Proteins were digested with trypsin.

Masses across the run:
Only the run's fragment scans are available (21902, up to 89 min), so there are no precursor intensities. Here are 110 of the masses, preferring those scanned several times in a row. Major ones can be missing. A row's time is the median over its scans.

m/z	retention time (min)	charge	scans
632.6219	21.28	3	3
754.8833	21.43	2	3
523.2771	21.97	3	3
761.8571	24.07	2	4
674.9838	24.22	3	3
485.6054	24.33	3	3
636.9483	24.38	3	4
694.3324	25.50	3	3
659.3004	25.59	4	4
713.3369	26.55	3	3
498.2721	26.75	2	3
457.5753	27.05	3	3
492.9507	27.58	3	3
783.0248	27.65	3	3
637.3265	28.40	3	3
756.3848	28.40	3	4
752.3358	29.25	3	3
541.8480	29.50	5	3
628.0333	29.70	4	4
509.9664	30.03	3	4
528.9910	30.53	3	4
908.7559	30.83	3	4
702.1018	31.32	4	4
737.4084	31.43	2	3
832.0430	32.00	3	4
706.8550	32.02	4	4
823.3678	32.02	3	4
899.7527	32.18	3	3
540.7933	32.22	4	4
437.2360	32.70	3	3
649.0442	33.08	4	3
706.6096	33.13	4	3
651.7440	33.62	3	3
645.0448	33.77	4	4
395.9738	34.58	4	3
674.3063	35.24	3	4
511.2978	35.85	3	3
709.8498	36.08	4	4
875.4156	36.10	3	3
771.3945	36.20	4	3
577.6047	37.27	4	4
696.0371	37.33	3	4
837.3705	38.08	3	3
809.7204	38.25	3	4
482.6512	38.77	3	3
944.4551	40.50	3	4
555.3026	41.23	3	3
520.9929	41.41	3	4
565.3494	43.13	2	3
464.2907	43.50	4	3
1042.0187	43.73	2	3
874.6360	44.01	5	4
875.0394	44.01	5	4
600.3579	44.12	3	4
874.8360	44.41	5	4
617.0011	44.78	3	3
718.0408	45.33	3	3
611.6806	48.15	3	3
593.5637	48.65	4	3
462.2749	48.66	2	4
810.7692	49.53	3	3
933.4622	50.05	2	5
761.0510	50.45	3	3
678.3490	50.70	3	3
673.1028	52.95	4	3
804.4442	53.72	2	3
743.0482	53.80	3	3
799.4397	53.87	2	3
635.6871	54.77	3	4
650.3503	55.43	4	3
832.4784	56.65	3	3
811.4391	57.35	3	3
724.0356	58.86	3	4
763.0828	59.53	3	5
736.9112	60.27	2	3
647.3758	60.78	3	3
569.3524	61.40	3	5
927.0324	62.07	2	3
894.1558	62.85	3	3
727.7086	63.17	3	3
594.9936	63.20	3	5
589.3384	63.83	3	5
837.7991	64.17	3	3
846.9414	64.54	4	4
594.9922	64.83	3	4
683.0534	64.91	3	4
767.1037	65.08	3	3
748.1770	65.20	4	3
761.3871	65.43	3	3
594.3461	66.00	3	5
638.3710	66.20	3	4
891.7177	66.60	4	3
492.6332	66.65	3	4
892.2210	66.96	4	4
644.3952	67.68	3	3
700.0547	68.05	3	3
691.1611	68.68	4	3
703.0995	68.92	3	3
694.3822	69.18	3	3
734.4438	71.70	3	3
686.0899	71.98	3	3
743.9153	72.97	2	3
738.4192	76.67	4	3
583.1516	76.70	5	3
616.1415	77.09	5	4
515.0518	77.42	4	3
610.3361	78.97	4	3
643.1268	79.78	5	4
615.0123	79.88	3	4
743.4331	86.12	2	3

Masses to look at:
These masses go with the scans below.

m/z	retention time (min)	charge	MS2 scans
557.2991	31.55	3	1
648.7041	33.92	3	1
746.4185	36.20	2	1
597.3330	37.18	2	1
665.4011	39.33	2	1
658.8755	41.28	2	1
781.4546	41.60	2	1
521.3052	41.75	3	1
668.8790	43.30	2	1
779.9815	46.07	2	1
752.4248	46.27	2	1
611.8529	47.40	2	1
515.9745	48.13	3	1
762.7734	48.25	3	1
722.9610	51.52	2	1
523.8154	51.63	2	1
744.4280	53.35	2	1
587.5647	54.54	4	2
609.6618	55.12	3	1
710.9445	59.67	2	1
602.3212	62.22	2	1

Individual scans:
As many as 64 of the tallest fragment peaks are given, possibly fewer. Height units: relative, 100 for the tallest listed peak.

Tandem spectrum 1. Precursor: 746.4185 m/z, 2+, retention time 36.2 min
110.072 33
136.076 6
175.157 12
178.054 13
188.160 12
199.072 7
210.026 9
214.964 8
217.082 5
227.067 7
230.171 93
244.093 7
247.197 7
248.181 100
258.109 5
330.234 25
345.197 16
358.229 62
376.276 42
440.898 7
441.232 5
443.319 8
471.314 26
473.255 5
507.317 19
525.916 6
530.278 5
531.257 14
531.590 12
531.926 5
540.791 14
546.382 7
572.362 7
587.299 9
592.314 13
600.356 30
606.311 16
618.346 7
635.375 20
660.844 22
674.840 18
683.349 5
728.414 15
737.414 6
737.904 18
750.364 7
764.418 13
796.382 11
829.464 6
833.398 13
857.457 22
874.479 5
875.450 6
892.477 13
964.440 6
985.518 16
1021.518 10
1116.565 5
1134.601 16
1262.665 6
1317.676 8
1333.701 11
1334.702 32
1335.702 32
Top hit: (+229.16)-QLEQEQMK(+229.16)
P(correct): 0.65
Runners-up: (+229.16)-QIEQEQMK(+229.16), 0.35
The I/L forms fit the peaks equally well.
Peak assignments (top candidate):
ion	m/z
whole tag	230.171
b1	358.229
y1	376.276
b3	600.356
b2	471.314
a1	330.234
b5	857.457
y3	635.375
y2	507.317
precursor-NH3²⁺	737.904
b6	985.518
y7	1134.601
b4	728.414
y4	764.418
y5	892.477
y6	1021.518
a2	443.319
a3	572.362
y3-NH3	618.346
y5-NH3	875.450
a5	829.464
precursor-H2O²⁺	737.414
b7	1116.565

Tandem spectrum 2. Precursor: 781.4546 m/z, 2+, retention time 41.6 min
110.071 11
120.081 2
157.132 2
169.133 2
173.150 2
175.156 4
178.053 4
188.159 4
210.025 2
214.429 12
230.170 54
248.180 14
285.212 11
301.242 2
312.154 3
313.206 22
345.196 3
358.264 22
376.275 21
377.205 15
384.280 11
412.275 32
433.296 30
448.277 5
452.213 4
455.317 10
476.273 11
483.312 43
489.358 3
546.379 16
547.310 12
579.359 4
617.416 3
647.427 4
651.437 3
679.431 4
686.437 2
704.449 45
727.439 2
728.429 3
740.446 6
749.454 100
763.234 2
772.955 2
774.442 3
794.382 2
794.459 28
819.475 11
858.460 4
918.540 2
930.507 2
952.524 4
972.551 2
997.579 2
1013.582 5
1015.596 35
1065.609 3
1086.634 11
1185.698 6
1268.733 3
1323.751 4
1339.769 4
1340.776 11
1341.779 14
Top hit: (+229.16)-M(+15.99)VAPVDGTIGK(+229.16)
P(correct): 0.99
Peak assignments:
ion	m/z
precursor-CH4SO²⁺	749.454
whole tag	230.170
y5	704.449
b3-CH4SO	483.312
y8	1015.596
b2-CH4SO	412.275
y2	433.296
b6-CH4SO	794.459
y1-H2O	358.264
y1	376.275
y3	546.379
b1	377.205
b3	547.310
y9	1086.634
b2	476.273
y6	819.475
y10	1185.698
a2	448.277
b6	858.460
y4	647.427
b5-CH4SO	679.431
b8-CH4SO	952.524
int(PVD)	312.154
b9-CH4SO	1065.609
y5-H2O	686.437
y8-H2O	997.579
y7	918.540

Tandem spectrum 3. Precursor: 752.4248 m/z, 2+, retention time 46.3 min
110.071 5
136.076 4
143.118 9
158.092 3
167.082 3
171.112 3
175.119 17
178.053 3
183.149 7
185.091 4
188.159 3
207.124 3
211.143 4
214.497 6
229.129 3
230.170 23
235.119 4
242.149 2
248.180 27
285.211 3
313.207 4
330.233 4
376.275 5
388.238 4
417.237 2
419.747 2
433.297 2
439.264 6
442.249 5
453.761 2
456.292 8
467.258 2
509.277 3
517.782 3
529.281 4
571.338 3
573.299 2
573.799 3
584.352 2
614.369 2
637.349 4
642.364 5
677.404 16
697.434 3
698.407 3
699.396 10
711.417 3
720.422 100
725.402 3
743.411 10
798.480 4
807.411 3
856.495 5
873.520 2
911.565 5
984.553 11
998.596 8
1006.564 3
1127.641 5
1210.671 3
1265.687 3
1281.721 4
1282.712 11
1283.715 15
Top hit: (+229.16)-M(+15.99)ESLTLQPIAR
P(correct): 0.99
Peak assignments:
ion	m/z
precursor-CH4SO²⁺	720.422
whole tag	230.170
y1	175.119
b7-CH4SO	984.553
precursor-H2O²⁺	743.411
y4	456.292
y9	998.596
y4-NH3	439.264
y10	1127.641
b2-CH4SO	442.249
b4-CH4SO	642.364
b6-CH4SO	856.495
y8	911.565
y7	798.480
b3-CH4SO	529.281
y1-NH3	158.092
b5	807.411
y2-NH3	229.129
y6	697.434
y5	584.352

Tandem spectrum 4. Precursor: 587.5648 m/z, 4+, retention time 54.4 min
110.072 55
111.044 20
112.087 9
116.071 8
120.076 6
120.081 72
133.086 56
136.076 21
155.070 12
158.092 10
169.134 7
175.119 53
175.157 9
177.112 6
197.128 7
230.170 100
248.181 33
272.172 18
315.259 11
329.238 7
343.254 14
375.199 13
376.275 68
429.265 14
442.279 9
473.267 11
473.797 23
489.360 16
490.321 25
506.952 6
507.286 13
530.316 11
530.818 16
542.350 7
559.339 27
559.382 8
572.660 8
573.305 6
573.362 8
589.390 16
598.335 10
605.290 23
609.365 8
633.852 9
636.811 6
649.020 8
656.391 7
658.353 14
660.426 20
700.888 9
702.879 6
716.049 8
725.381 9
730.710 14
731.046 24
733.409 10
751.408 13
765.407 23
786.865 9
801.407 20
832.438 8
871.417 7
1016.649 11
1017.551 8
Top hit: (+229.16)-LFVAVC(+57.02)RGEREPVTEAER
P(correct): 0.99
Peak assignments:
ion	m/z
whole tag	230.170
imm F	120.081
y1	175.119
b2	490.321
b11-NH3²⁺	765.407
y5	605.290
b4	660.426
y7	801.407
b3	589.390
b15³⁺	658.353
b1	343.254
y3	375.199
b10³⁺	473.267
a1	315.259
y1-NH3	158.092
b10-NH3²⁺	700.888
imm R-NH3	112.087
y15-NH3²⁺	871.417
y11²⁺	636.811

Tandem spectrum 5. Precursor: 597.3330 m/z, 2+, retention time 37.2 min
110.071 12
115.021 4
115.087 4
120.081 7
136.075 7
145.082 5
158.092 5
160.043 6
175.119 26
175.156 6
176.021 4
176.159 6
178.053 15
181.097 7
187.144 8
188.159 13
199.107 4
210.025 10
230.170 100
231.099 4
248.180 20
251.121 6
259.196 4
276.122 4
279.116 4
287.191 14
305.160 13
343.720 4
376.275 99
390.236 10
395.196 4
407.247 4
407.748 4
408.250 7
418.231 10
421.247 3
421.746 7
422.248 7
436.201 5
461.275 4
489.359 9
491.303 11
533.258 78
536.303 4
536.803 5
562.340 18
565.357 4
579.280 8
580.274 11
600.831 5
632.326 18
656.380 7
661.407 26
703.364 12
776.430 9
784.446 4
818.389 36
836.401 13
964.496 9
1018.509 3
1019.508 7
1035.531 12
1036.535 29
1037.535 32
Top hit: (+229.16)-GMDVADK(+229.16)
P(correct): 0.99
Peak assignments:
ion	m/z
whole tag	230.170
y1	376.275
b3	533.258
b6	818.389
y4	661.407
y3	562.340
b4	632.326
b1	287.191
b5	703.364
y2	491.303
b2	418.231
a2	390.236
y5	776.430
a1	259.196

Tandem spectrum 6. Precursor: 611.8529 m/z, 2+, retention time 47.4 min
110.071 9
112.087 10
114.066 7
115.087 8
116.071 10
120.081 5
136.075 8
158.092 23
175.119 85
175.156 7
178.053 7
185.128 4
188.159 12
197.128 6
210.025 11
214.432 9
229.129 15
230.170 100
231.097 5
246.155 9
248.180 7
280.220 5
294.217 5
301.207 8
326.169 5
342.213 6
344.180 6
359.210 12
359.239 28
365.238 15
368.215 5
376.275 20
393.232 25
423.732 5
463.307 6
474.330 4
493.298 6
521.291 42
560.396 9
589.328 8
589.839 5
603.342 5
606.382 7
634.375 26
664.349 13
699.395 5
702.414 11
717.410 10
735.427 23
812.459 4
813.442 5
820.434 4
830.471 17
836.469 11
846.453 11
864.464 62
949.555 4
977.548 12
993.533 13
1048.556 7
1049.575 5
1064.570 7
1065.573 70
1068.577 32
Top hit: (+229.16)-YQLTELAR
P(correct): 0.99
Peak assignments:
ion	m/z
whole tag	230.170
y1	175.119
b5	864.464
b2	521.291
y3	359.239
b3	634.375
b1	393.232
y1-NH3	158.092
b4	735.427
y7	830.471
a1	365.238
y2-NH3	229.129
b6	977.548
b5-H2O	846.453
y6	702.414
a5	836.469
b4-H2O	717.410
imm R-NH3	112.087
y2	246.155
y5	589.328
imm Y	136.075
a3	606.382
a2	493.298
int(LTE)	344.180
y3-NH3	342.213
int(LTE-H2O)	326.169
int(TE)	231.097
precursor-NH3²⁺	603.342
y7-NH3	813.442
int(LA)	185.128
y7-H2O	812.459
a6	949.555

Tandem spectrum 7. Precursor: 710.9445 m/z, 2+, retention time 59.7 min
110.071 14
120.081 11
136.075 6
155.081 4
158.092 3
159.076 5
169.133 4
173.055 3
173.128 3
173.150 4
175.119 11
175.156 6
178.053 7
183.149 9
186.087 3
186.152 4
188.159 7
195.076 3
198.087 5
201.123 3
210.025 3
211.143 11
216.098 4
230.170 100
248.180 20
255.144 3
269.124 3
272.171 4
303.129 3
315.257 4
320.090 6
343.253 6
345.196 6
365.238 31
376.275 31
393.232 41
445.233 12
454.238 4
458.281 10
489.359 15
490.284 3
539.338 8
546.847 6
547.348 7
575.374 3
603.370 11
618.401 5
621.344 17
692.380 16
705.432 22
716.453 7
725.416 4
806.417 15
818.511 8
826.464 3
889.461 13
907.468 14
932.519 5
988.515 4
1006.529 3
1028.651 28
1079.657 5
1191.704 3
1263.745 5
Top hit: (+229.16)-YPLISELK(+229.16)
P(correct): 0.99
Peak assignments:
ion	m/z
whole tag	230.170
b1	393.232
y1	376.275
a1	365.238
y7	1028.651
y4	705.432
y2	489.359
b3	603.370
y5	818.511
b4	716.453
imm Y	136.075
y3	618.401
b6	932.519
b2	490.284
a3	575.374

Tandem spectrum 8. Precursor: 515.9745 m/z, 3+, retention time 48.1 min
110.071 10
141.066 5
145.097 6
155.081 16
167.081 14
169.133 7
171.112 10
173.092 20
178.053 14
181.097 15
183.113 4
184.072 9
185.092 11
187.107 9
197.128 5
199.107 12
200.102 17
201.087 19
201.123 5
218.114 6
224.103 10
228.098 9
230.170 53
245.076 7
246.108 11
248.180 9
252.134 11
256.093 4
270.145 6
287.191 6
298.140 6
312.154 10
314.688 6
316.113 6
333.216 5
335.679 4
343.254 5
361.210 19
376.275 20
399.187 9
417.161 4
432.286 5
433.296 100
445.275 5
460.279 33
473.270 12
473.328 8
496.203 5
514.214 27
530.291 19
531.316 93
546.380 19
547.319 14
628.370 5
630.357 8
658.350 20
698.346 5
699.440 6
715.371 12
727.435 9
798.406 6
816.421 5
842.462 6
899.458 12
Relative to scan 2, this peptide measures about 15.99 Da lighter. The peaks in common include scan 2's y1, y2 and y3. Shifted by that mass: that scan's b1 to 361.210, b2 to 460.279, b3 to 531.316, b6 to 842.462.
Top hit: (+229.16)-MVAPVDGTIGK(+229.16)
P(correct): 0.99
Peak assignments:
ion	m/z
y2	433.296
b3	531.316
whole tag	230.170
b2	460.279
y1	376.275
y3	546.380
b1	361.210
int(PVD)	312.154
b5	727.435
b6	842.462
a5	699.440
a2	432.286
b4	628.370
a1	333.216

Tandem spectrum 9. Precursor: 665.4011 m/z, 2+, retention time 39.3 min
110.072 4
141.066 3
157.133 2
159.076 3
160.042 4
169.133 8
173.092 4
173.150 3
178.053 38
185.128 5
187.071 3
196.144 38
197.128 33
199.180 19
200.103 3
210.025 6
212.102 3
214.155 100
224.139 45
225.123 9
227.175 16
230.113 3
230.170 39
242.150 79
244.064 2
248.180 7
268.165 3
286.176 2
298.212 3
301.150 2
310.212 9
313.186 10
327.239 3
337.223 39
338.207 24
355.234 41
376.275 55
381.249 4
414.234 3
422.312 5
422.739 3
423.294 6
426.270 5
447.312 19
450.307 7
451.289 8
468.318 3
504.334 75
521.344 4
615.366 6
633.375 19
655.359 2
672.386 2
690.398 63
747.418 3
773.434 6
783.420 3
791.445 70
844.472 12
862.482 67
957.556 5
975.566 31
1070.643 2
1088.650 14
Top hit: QIIIATGEGAK(+229.16)
P(correct): 0.99
Peak assignments:
ion	m/z
a2	214.155
b2	242.150
y3	504.334
y6	791.445
y7	862.482
y5	690.398
y1	376.275
b2-H2O	224.139
b3	355.234
whole tag	230.170
b3-H2O	337.223
y8	975.566
b3-NH3	338.207
y2	447.312
int(II-CO)	199.180
y4	633.375
int(II)	227.175
y9	1088.650
y7-H2O	844.472
b2-NH3	225.123
b4-NH3	451.289
b4-H2O	450.307
y6-H2O	773.434
y4-H2O	615.366
int(IA)	185.128
y8-H2O	957.556
b5-H2O	521.344
int(AT)	173.092
y7-H2O²⁺	422.739
a3	327.239
int(IIA)	298.212
int(IAT-H2O)	268.165
b4	468.318
int(ATG-H2O)	212.102
int(ATG)	230.113
int(TG)	159.076
int(TG-H2O)	141.066
int(GE)	187.071
y5-H2O	672.386
int(IAT)	286.176
int(IA-CO)	157.133
y9-H2O	1070.643

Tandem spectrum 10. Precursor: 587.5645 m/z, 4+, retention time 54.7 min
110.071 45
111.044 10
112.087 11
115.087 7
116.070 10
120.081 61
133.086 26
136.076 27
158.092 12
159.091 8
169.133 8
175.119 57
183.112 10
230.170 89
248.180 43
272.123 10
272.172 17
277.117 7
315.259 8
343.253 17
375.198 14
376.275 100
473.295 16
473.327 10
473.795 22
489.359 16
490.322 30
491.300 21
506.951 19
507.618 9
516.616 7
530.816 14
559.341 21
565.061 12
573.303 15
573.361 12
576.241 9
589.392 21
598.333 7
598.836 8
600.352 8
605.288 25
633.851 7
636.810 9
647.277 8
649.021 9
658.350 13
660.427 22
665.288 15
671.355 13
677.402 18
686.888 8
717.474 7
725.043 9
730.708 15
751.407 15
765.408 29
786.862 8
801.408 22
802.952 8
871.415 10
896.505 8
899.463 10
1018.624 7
The same precursor as scan 4 and at about the same time. Shared peaks include that scan's b3, b4, b15³⁺, y1, y3, y5, y7 and y11²⁺.
Top hit: (+229.16)-LFVAVC(+57.02)RGEREPVTEAER
P(correct): 0.99
Peak assignments:
ion	m/z
whole tag	230.170
imm F	120.081
y1	175.119
b2	490.322
b11-NH3²⁺	765.408
y5	605.288
y7	801.408
b4	660.427
b3	589.392
b1	343.253
y3	375.198
b15³⁺	658.350
y1-NH3	158.092
imm R-NH3	112.087
y15-NH3²⁺	871.415
b17³⁺	725.043
y11²⁺	636.810
a1	315.259

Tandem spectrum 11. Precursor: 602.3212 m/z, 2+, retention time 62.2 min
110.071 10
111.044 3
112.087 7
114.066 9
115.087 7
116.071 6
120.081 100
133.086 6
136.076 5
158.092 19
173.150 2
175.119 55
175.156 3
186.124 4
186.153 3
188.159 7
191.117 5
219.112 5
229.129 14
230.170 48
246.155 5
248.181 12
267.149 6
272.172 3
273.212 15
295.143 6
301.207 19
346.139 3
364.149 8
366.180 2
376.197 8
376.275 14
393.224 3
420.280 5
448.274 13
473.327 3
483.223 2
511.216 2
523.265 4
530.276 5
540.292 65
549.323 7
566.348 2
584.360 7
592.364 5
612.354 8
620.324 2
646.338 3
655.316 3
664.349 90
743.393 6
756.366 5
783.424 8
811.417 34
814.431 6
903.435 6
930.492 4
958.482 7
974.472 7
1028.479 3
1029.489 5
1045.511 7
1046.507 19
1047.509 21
Top hit: (+229.16)-AFTDFFAR
P(correct): 0.99
Peak assignments:
ion	m/z
imm F	120.081
b4	664.349
y4	540.292
y1	175.119
whole tag	230.170
b5	811.417
b1	301.207
y1-NH3	158.092
a1	273.212
y2-NH3	229.129
b2	448.274
int(FTD)	364.149
a5	783.424
y3-NH3	376.197
b6	958.482
b3	549.323
imm R-NH3	112.087
int(FF)	295.143
int(FF-CO)	267.149
y7	903.435
y6	756.366
y2	246.155
a2	420.280
int(FA-CO)	191.117
int(FA)	219.112
y4-NH3	523.265
a6	930.492
y3	393.224
y5	655.316
int(FTD-H2O)	346.139
b4-H2O	646.338
int(FFA)	366.180
int(FTDF)	511.216

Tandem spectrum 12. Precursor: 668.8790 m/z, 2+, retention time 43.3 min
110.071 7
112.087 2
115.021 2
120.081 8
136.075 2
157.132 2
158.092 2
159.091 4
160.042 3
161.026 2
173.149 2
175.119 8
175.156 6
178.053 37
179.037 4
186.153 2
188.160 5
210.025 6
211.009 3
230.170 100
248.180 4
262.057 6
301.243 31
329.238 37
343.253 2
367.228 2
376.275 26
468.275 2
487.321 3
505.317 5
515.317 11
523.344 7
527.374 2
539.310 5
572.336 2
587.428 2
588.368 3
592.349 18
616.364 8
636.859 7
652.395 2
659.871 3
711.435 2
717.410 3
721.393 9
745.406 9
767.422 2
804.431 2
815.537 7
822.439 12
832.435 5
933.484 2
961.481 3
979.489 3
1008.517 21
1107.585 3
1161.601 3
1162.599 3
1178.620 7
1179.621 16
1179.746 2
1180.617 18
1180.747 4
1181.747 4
Top hit: (+229.16)-VWTESEK(+229.16)
P(correct): 0.99
Peak assignments:
ion	m/z
whole tag	230.170
b1	329.238
a1	301.243
y1	376.275
y6	1008.517
y3	592.349
y5	822.439
b2	515.317
y4	721.393
b4	745.406
b3	616.364
y2	505.317
b5	832.435
imm W	159.091
a2	487.321
a4	717.410
precursor-H2O²⁺	659.871
b6	961.481
a3	588.368
a6	933.484
y5-H2O	804.431

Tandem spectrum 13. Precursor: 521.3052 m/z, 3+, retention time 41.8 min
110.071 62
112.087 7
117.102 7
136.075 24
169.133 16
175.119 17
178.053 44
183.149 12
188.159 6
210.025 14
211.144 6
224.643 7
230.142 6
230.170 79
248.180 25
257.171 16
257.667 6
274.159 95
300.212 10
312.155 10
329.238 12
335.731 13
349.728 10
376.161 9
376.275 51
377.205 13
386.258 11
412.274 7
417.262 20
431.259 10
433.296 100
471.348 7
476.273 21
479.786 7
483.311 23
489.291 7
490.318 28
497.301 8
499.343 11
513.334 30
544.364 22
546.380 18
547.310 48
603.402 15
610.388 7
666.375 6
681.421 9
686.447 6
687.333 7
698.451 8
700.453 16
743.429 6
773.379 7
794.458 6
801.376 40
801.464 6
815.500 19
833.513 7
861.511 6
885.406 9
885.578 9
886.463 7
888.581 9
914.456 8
The same neutral mass as scan 2, in a different charge state and at about the same time. Shared peaks include scan 2's b1, b2, b3, y1, y2 and y3.
Top hit: (+229.16)-M(+15.99)VAPVDGTIGK(+229.16)
P(correct): 0.99
Peak assignments:
ion	m/z
y2	433.296
whole tag	230.170
y1	376.275
b3	547.310
b3-CH4SO	483.311
b2	476.273
y3	546.380
b1	377.205
int(PVD)	312.155
b2-CH4SO	412.274
b6-CH4SO	794.458
y6-H2O	801.464
b5	743.429
Likely co-fragmented peptide: (+229.16)-RQLAYPINK(+229.16)/3 at m/z 520.99, with y2 490.318, y3 603.402, b4 698.451, y4 700.453, b5 861.511

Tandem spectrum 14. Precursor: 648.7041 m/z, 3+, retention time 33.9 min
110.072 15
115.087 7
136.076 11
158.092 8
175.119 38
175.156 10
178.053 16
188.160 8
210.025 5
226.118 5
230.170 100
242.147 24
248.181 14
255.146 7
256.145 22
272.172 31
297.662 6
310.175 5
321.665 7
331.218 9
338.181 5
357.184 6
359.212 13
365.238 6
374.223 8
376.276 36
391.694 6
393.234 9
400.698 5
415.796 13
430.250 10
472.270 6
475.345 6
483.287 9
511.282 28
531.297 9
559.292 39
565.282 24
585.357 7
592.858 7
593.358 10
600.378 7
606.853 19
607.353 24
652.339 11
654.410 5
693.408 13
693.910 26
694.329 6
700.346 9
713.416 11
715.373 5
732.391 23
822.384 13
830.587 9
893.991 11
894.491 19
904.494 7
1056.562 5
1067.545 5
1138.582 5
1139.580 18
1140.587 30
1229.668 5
Top hit: (+229.16)-EAEPQAK(+229.16)PPTVYR
P(correct): 0.99
Peak assignments:
ion	m/z
whole tag	230.170
b3	559.292
y1	175.119
b7²⁺ isotope	607.353
b7²⁺	606.853
b1	359.212
y10²⁺	693.408
imm Y	136.076
b2	430.250
a3	531.297
a1	331.218
y1-NH3	158.092
int(PQAK(+229.16))	654.410
y2	338.181
y6-NH3	715.373

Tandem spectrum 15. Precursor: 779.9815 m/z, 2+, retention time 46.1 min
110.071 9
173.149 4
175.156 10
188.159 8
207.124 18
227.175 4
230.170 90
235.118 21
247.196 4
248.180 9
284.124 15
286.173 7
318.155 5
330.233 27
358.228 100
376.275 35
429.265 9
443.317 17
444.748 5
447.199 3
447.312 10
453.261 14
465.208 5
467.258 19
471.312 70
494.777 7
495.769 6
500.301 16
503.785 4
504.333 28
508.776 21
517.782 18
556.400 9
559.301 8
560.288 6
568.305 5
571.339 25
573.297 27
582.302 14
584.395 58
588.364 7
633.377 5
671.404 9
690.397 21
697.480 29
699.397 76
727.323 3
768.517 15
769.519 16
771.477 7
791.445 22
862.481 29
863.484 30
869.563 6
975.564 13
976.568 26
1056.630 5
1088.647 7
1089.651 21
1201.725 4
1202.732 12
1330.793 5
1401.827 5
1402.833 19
Compared with scan 9, the neutral mass is about 229.16 Da heavier. Recurring here: that scan's y2, y3, y4, y5, y6, y7, y8 and y9. Shifted by that mass: scan 9's b2 to 471.312, b3 to 584.395, b4 to 697.480.
Top hit: (+229.16)-QIIIATGEGAK(+229.16)
P(correct): 0.99
Peak assignments:
ion	m/z
b1	358.228
whole tag	230.170
b2	471.312
b3	584.395
y1	376.275
y7 isotope	863.484
b4	697.480
y7	862.481
y3	504.333
a1	330.233
y6	791.445
y5	690.397
a2	443.317
b5	768.517
y8	975.564
y2	447.312
a3	556.400
int(IAT)	286.173
y9	1088.647
b6	869.563
y4	633.377
y10	1201.725
int(II)	227.175

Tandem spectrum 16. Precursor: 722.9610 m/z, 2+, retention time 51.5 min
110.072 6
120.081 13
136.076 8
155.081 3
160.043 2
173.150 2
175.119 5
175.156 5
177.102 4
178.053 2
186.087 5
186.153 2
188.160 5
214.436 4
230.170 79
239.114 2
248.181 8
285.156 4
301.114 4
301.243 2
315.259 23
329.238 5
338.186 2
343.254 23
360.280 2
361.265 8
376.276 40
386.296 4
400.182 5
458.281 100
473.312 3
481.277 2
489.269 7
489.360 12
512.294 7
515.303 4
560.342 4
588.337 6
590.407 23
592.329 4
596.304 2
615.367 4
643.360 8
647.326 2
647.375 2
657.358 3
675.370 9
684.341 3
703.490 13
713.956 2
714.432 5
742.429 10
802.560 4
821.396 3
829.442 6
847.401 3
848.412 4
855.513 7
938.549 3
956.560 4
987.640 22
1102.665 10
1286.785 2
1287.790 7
Top hit: (+229.16)-IDGQVITIK(+229.16)
P(correct): 0.99
Peak assignments:
ion	m/z
b2	458.281
whole tag	230.170
y1	376.276
a1	315.259
y3	590.407
b1	343.254
y7	987.640
y4	703.490
y2	489.360
b5	742.429
y8	1102.665
b4	643.360
b6	855.513
a5	714.432
int(GQ)	186.087
int(DGQV)	400.182
y5	802.560
int(DGQ)	301.114
int(GQV)	285.156
b3	515.303
b7	956.560
a4	615.367
b7-H2O	938.549
precursor-H2O²⁺	713.956
Likely co-fragmented peptide: (+229.16)-VC(+57.02)VSPGIGFGDYGDTHVR/3 at m/z 722.36, with y1 175.119, b2 489.269, y4 512.294, b3 588.337, b4 675.370, y6 684.341, b6 829.442, y7 847.401

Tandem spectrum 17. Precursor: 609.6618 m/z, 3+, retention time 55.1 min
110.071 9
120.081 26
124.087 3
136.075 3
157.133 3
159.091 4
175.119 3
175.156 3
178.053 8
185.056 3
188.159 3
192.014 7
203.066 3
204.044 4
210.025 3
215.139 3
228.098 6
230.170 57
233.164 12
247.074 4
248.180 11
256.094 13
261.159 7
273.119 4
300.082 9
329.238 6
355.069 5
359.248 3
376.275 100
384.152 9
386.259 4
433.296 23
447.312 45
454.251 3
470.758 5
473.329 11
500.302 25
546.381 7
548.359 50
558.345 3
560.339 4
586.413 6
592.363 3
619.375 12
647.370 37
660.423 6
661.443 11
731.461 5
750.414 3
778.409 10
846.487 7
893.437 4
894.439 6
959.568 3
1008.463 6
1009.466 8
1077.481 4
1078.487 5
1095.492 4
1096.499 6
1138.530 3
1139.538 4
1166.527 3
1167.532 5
Top hit: (+229.16)-VGNFMDDSAITAK(+229.16)
P(correct): 0.99
Peak assignments:
ion	m/z
y1	376.275
whole tag	230.170
y3	548.359
y2	447.312
b4	647.370
imm F	120.081
b3	500.302
a4	619.375
y4	661.443
b5	778.409
b7 isotope	1009.466
b1	329.238
b7	1008.463
b8-H2O isotope	1078.487
b8-H2O	1077.481
b6	893.437
int(MD)	247.074
a9 isotope	1139.538
b8	1095.492
b2	386.259
int(DS-H2O)	185.056
y1-NH3	359.248
b9	1166.527
a5	750.414
int(IT)	215.139
a9	1138.530
int(DS)	203.066

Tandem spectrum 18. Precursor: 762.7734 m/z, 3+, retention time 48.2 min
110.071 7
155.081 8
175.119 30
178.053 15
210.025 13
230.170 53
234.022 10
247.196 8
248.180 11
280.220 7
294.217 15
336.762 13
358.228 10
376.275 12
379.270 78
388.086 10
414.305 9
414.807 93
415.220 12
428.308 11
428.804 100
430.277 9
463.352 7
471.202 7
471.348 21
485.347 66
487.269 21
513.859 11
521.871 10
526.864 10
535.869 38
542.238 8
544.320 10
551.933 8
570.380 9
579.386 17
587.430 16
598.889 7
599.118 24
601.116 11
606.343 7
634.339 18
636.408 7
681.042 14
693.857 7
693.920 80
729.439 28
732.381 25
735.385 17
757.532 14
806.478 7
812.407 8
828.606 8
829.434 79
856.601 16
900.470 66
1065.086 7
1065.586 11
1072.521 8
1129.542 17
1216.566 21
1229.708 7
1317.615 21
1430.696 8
Top hit: (+229.16)-K(+229.16)IGVLTSGGDAPGMNAAIR
P(correct): 0.99
Peak assignments:
ion	m/z
b4²⁺	428.804
b10²⁺	693.920
y8	829.434
b3²⁺	379.270
b5²⁺	485.347
y9	900.470
whole tag	230.170
b6²⁺	535.869
y1	175.119
b11²⁺	729.439
y7	732.381
y14	1317.615
y13	1216.566
y12	1129.542
b7²⁺	579.386
b1	587.430
b4	856.601
b1²⁺	294.217
b3	757.532
y8²⁺	415.220
y5	544.320
b6-H2O²⁺	526.864
b7-H2O²⁺	570.380
y4	430.277
y8-NH3	812.407
y15	1430.696
int(PG)	155.081
a4	828.606
y11	1072.521
int(PGMNAA)	542.238
b13²⁺	806.478
b8-H2O²⁺	598.889
int(PGMNA)	471.202
b9²⁺	636.408

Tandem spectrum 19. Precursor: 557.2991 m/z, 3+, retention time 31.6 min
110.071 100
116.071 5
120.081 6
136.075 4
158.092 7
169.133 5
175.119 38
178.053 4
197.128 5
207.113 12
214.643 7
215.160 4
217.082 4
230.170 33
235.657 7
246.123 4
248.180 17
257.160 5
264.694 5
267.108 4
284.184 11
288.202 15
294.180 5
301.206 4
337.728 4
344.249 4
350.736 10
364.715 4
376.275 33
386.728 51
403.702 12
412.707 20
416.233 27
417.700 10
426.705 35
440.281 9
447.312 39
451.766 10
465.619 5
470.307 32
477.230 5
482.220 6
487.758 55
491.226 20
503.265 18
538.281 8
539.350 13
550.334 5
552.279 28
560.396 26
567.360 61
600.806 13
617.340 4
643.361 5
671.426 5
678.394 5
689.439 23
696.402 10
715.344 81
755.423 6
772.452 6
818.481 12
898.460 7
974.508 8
Top hit: (+229.16)-ADSPDHEELAK(+229.16)
P(correct): 0.99
Peak assignments:
ion	m/z
imm H	110.071
b5	715.344
y2	447.312
b6²⁺	426.705
whole tag	230.170
y1	376.275
b2	416.233
y3	560.396
y4	689.439
b7²⁺	491.226
b3	503.265
y5	818.481
b6-H2O²⁺	417.700
b7-H2O²⁺	482.220
y4-H2O	671.426
b1	301.206
int(HE)	267.108
Likely co-fragmented peptide: (+229.16)-RAVTDSDEPPVVR/3 at m/z 557.31, with y1 175.119, y4 470.307, y5 567.360, y6 696.402, b5 772.452, y8 898.460, b7 974.508

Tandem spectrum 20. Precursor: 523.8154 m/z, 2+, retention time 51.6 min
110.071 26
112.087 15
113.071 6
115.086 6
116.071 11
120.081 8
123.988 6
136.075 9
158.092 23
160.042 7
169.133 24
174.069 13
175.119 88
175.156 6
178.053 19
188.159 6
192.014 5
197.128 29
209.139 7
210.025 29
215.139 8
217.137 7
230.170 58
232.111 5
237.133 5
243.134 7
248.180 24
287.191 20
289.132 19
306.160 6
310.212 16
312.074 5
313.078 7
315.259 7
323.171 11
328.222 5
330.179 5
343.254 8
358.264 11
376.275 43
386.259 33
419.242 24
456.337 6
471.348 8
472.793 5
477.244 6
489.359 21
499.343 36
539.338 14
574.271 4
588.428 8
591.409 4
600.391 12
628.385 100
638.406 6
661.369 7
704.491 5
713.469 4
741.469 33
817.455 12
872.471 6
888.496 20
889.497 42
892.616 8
Top hit: (+229.16)-GVIELMR
P(correct): 0.99
Peak assignments:
ion	m/z
b4	628.385
y1	175.119
whole tag	230.170
b3	499.343
b2	386.259
b5	741.469
y3	419.242
y1-NH3	158.092
b1	287.191
y2-NH3	289.132
imm R-NH3	112.087
a4	600.391
a2	358.264
a3	471.348
y5	661.369
y2	306.160
a5	713.469

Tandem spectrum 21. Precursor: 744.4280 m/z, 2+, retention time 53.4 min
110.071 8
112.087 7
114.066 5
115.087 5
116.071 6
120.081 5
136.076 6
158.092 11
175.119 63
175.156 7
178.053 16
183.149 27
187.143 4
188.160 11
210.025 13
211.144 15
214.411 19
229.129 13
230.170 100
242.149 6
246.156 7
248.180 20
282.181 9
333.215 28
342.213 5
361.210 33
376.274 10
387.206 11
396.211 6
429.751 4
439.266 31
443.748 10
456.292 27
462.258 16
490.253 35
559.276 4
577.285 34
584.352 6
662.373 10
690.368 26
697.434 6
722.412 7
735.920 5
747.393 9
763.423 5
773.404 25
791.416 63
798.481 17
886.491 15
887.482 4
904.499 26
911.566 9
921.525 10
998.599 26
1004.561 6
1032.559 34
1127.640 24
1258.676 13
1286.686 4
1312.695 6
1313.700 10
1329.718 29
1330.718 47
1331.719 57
Against scan 3, this peptide measures about 15.99 Da lighter. Shared peaks include scan 3's y1, y4, y5, y6, y7, y8, y9 and y10. Shifted by that mass: scan 3's b5 to 791.416.
Top hit: (+229.16)-MESLTLQPIAR
P(correct): 0.99
Peak assignments:
ion	m/z
whole tag	230.170
b5	791.416
y1	175.119
b2	490.253
b3	577.285
b7	1032.559
b1	361.210
y4-NH3	439.266
a1	333.215
y4	456.292
int(PI-CO)	183.149
b4	690.368
y9	998.599
b6	904.499
b5-H2O	773.404
y10	1127.640
y7	798.481
a2	462.258
b6-H2O	886.491
int(PI)	211.144
y2-NH3	229.129
y1-NH3	158.092
a4	662.373
int(PIA)	282.181
y8	911.566
y2	246.156
imm R-NH3	112.087
int(LQ)	242.149
a7	1004.561
y6	697.434
y5	584.352
a5	763.423
y3-NH3	342.213
b3-H2O	559.276

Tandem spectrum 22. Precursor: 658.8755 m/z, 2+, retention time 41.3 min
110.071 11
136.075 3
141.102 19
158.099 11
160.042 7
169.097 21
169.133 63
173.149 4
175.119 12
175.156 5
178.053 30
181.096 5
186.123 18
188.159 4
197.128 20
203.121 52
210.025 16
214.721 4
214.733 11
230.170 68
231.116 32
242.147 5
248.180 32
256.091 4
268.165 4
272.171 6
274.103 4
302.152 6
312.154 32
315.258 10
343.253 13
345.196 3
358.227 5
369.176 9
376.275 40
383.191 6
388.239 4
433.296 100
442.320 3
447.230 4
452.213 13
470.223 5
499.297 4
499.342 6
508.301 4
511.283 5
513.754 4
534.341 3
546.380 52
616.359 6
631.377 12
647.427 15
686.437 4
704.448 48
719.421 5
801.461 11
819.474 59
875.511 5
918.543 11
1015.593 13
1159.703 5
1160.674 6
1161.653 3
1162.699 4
Against scan 8, this peptide measures about 229.17 Da lighter. The peaks in common include that scan's y1, y2 and y3. Moved by the same mass: scan 8's b2 to 231.116, b3 to 302.152.
Top hit: MVAPVDGTIGK(+229.16)
P(correct): 0.99
Peak assignments:
ion	m/z
y2	433.296
whole tag	230.170
int(PV-CO)	169.133
y6	819.474
a2	203.121
y3	546.380
y5	704.448
y1	376.275
b2	231.116
int(PVD)	312.154
int(AP)	169.097
int(PV)	197.128
int(AP-CO)	141.102
y4	647.427
y8	1015.593
y6-H2O	801.461
y7	918.543
int(PVDG)	369.176
b3	302.152
int(APVD)	383.191
int(PVDGT)	470.223
int(VAP)	268.165
y5-H2O	686.437
y8²⁺	508.301
int(DGT)	274.103
y8-H2O²⁺	499.297
int(DGT-H2O)	256.091

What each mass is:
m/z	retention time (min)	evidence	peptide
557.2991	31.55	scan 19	(+229.16)-ADSPDHEELAK(+229.16)
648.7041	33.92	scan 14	(+229.16)-EAEPQAK(+229.16)PPTVYR
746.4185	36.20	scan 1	(+229.16)-QLEQEQMK(+229.16) (I or L uncertain)
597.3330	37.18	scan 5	(+229.16)-GMDVADK(+229.16)
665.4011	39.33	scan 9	QIIIATGEGAK(+229.16)
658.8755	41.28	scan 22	MVAPVDGTIGK(+229.16)
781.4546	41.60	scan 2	(+229.16)-M(+15.99)VAPVDGTIGK(+229.16)
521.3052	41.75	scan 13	(+229.16)-M(+15.99)VAPVDGTIGK(+229.16)
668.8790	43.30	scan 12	(+229.16)-VWTESEK(+229.16)
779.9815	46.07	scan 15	(+229.16)-QIIIATGEGAK(+229.16)
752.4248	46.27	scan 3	(+229.16)-M(+15.99)ESLTLQPIAR
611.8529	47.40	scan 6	(+229.16)-YQLTELAR
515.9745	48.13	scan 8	(+229.16)-MVAPVDGTIGK(+229.16)
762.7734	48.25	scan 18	(+229.16)-K(+229.16)IGVLTSGGDAPGMNAAIR
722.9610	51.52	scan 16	(+229.16)-IDGQVITIK(+229.16)
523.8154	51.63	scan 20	(+229.16)-GVIELMR
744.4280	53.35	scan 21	(+229.16)-MESLTLQPIAR
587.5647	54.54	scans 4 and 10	(+229.16)-LFVAVC(+57.02)RGEREPVTEAER
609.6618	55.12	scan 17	(+229.16)-VGNFMDDSAITAK(+229.16)
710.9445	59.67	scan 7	(+229.16)-YPLISELK(+229.16)
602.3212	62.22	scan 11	(+229.16)-AFTDFFAR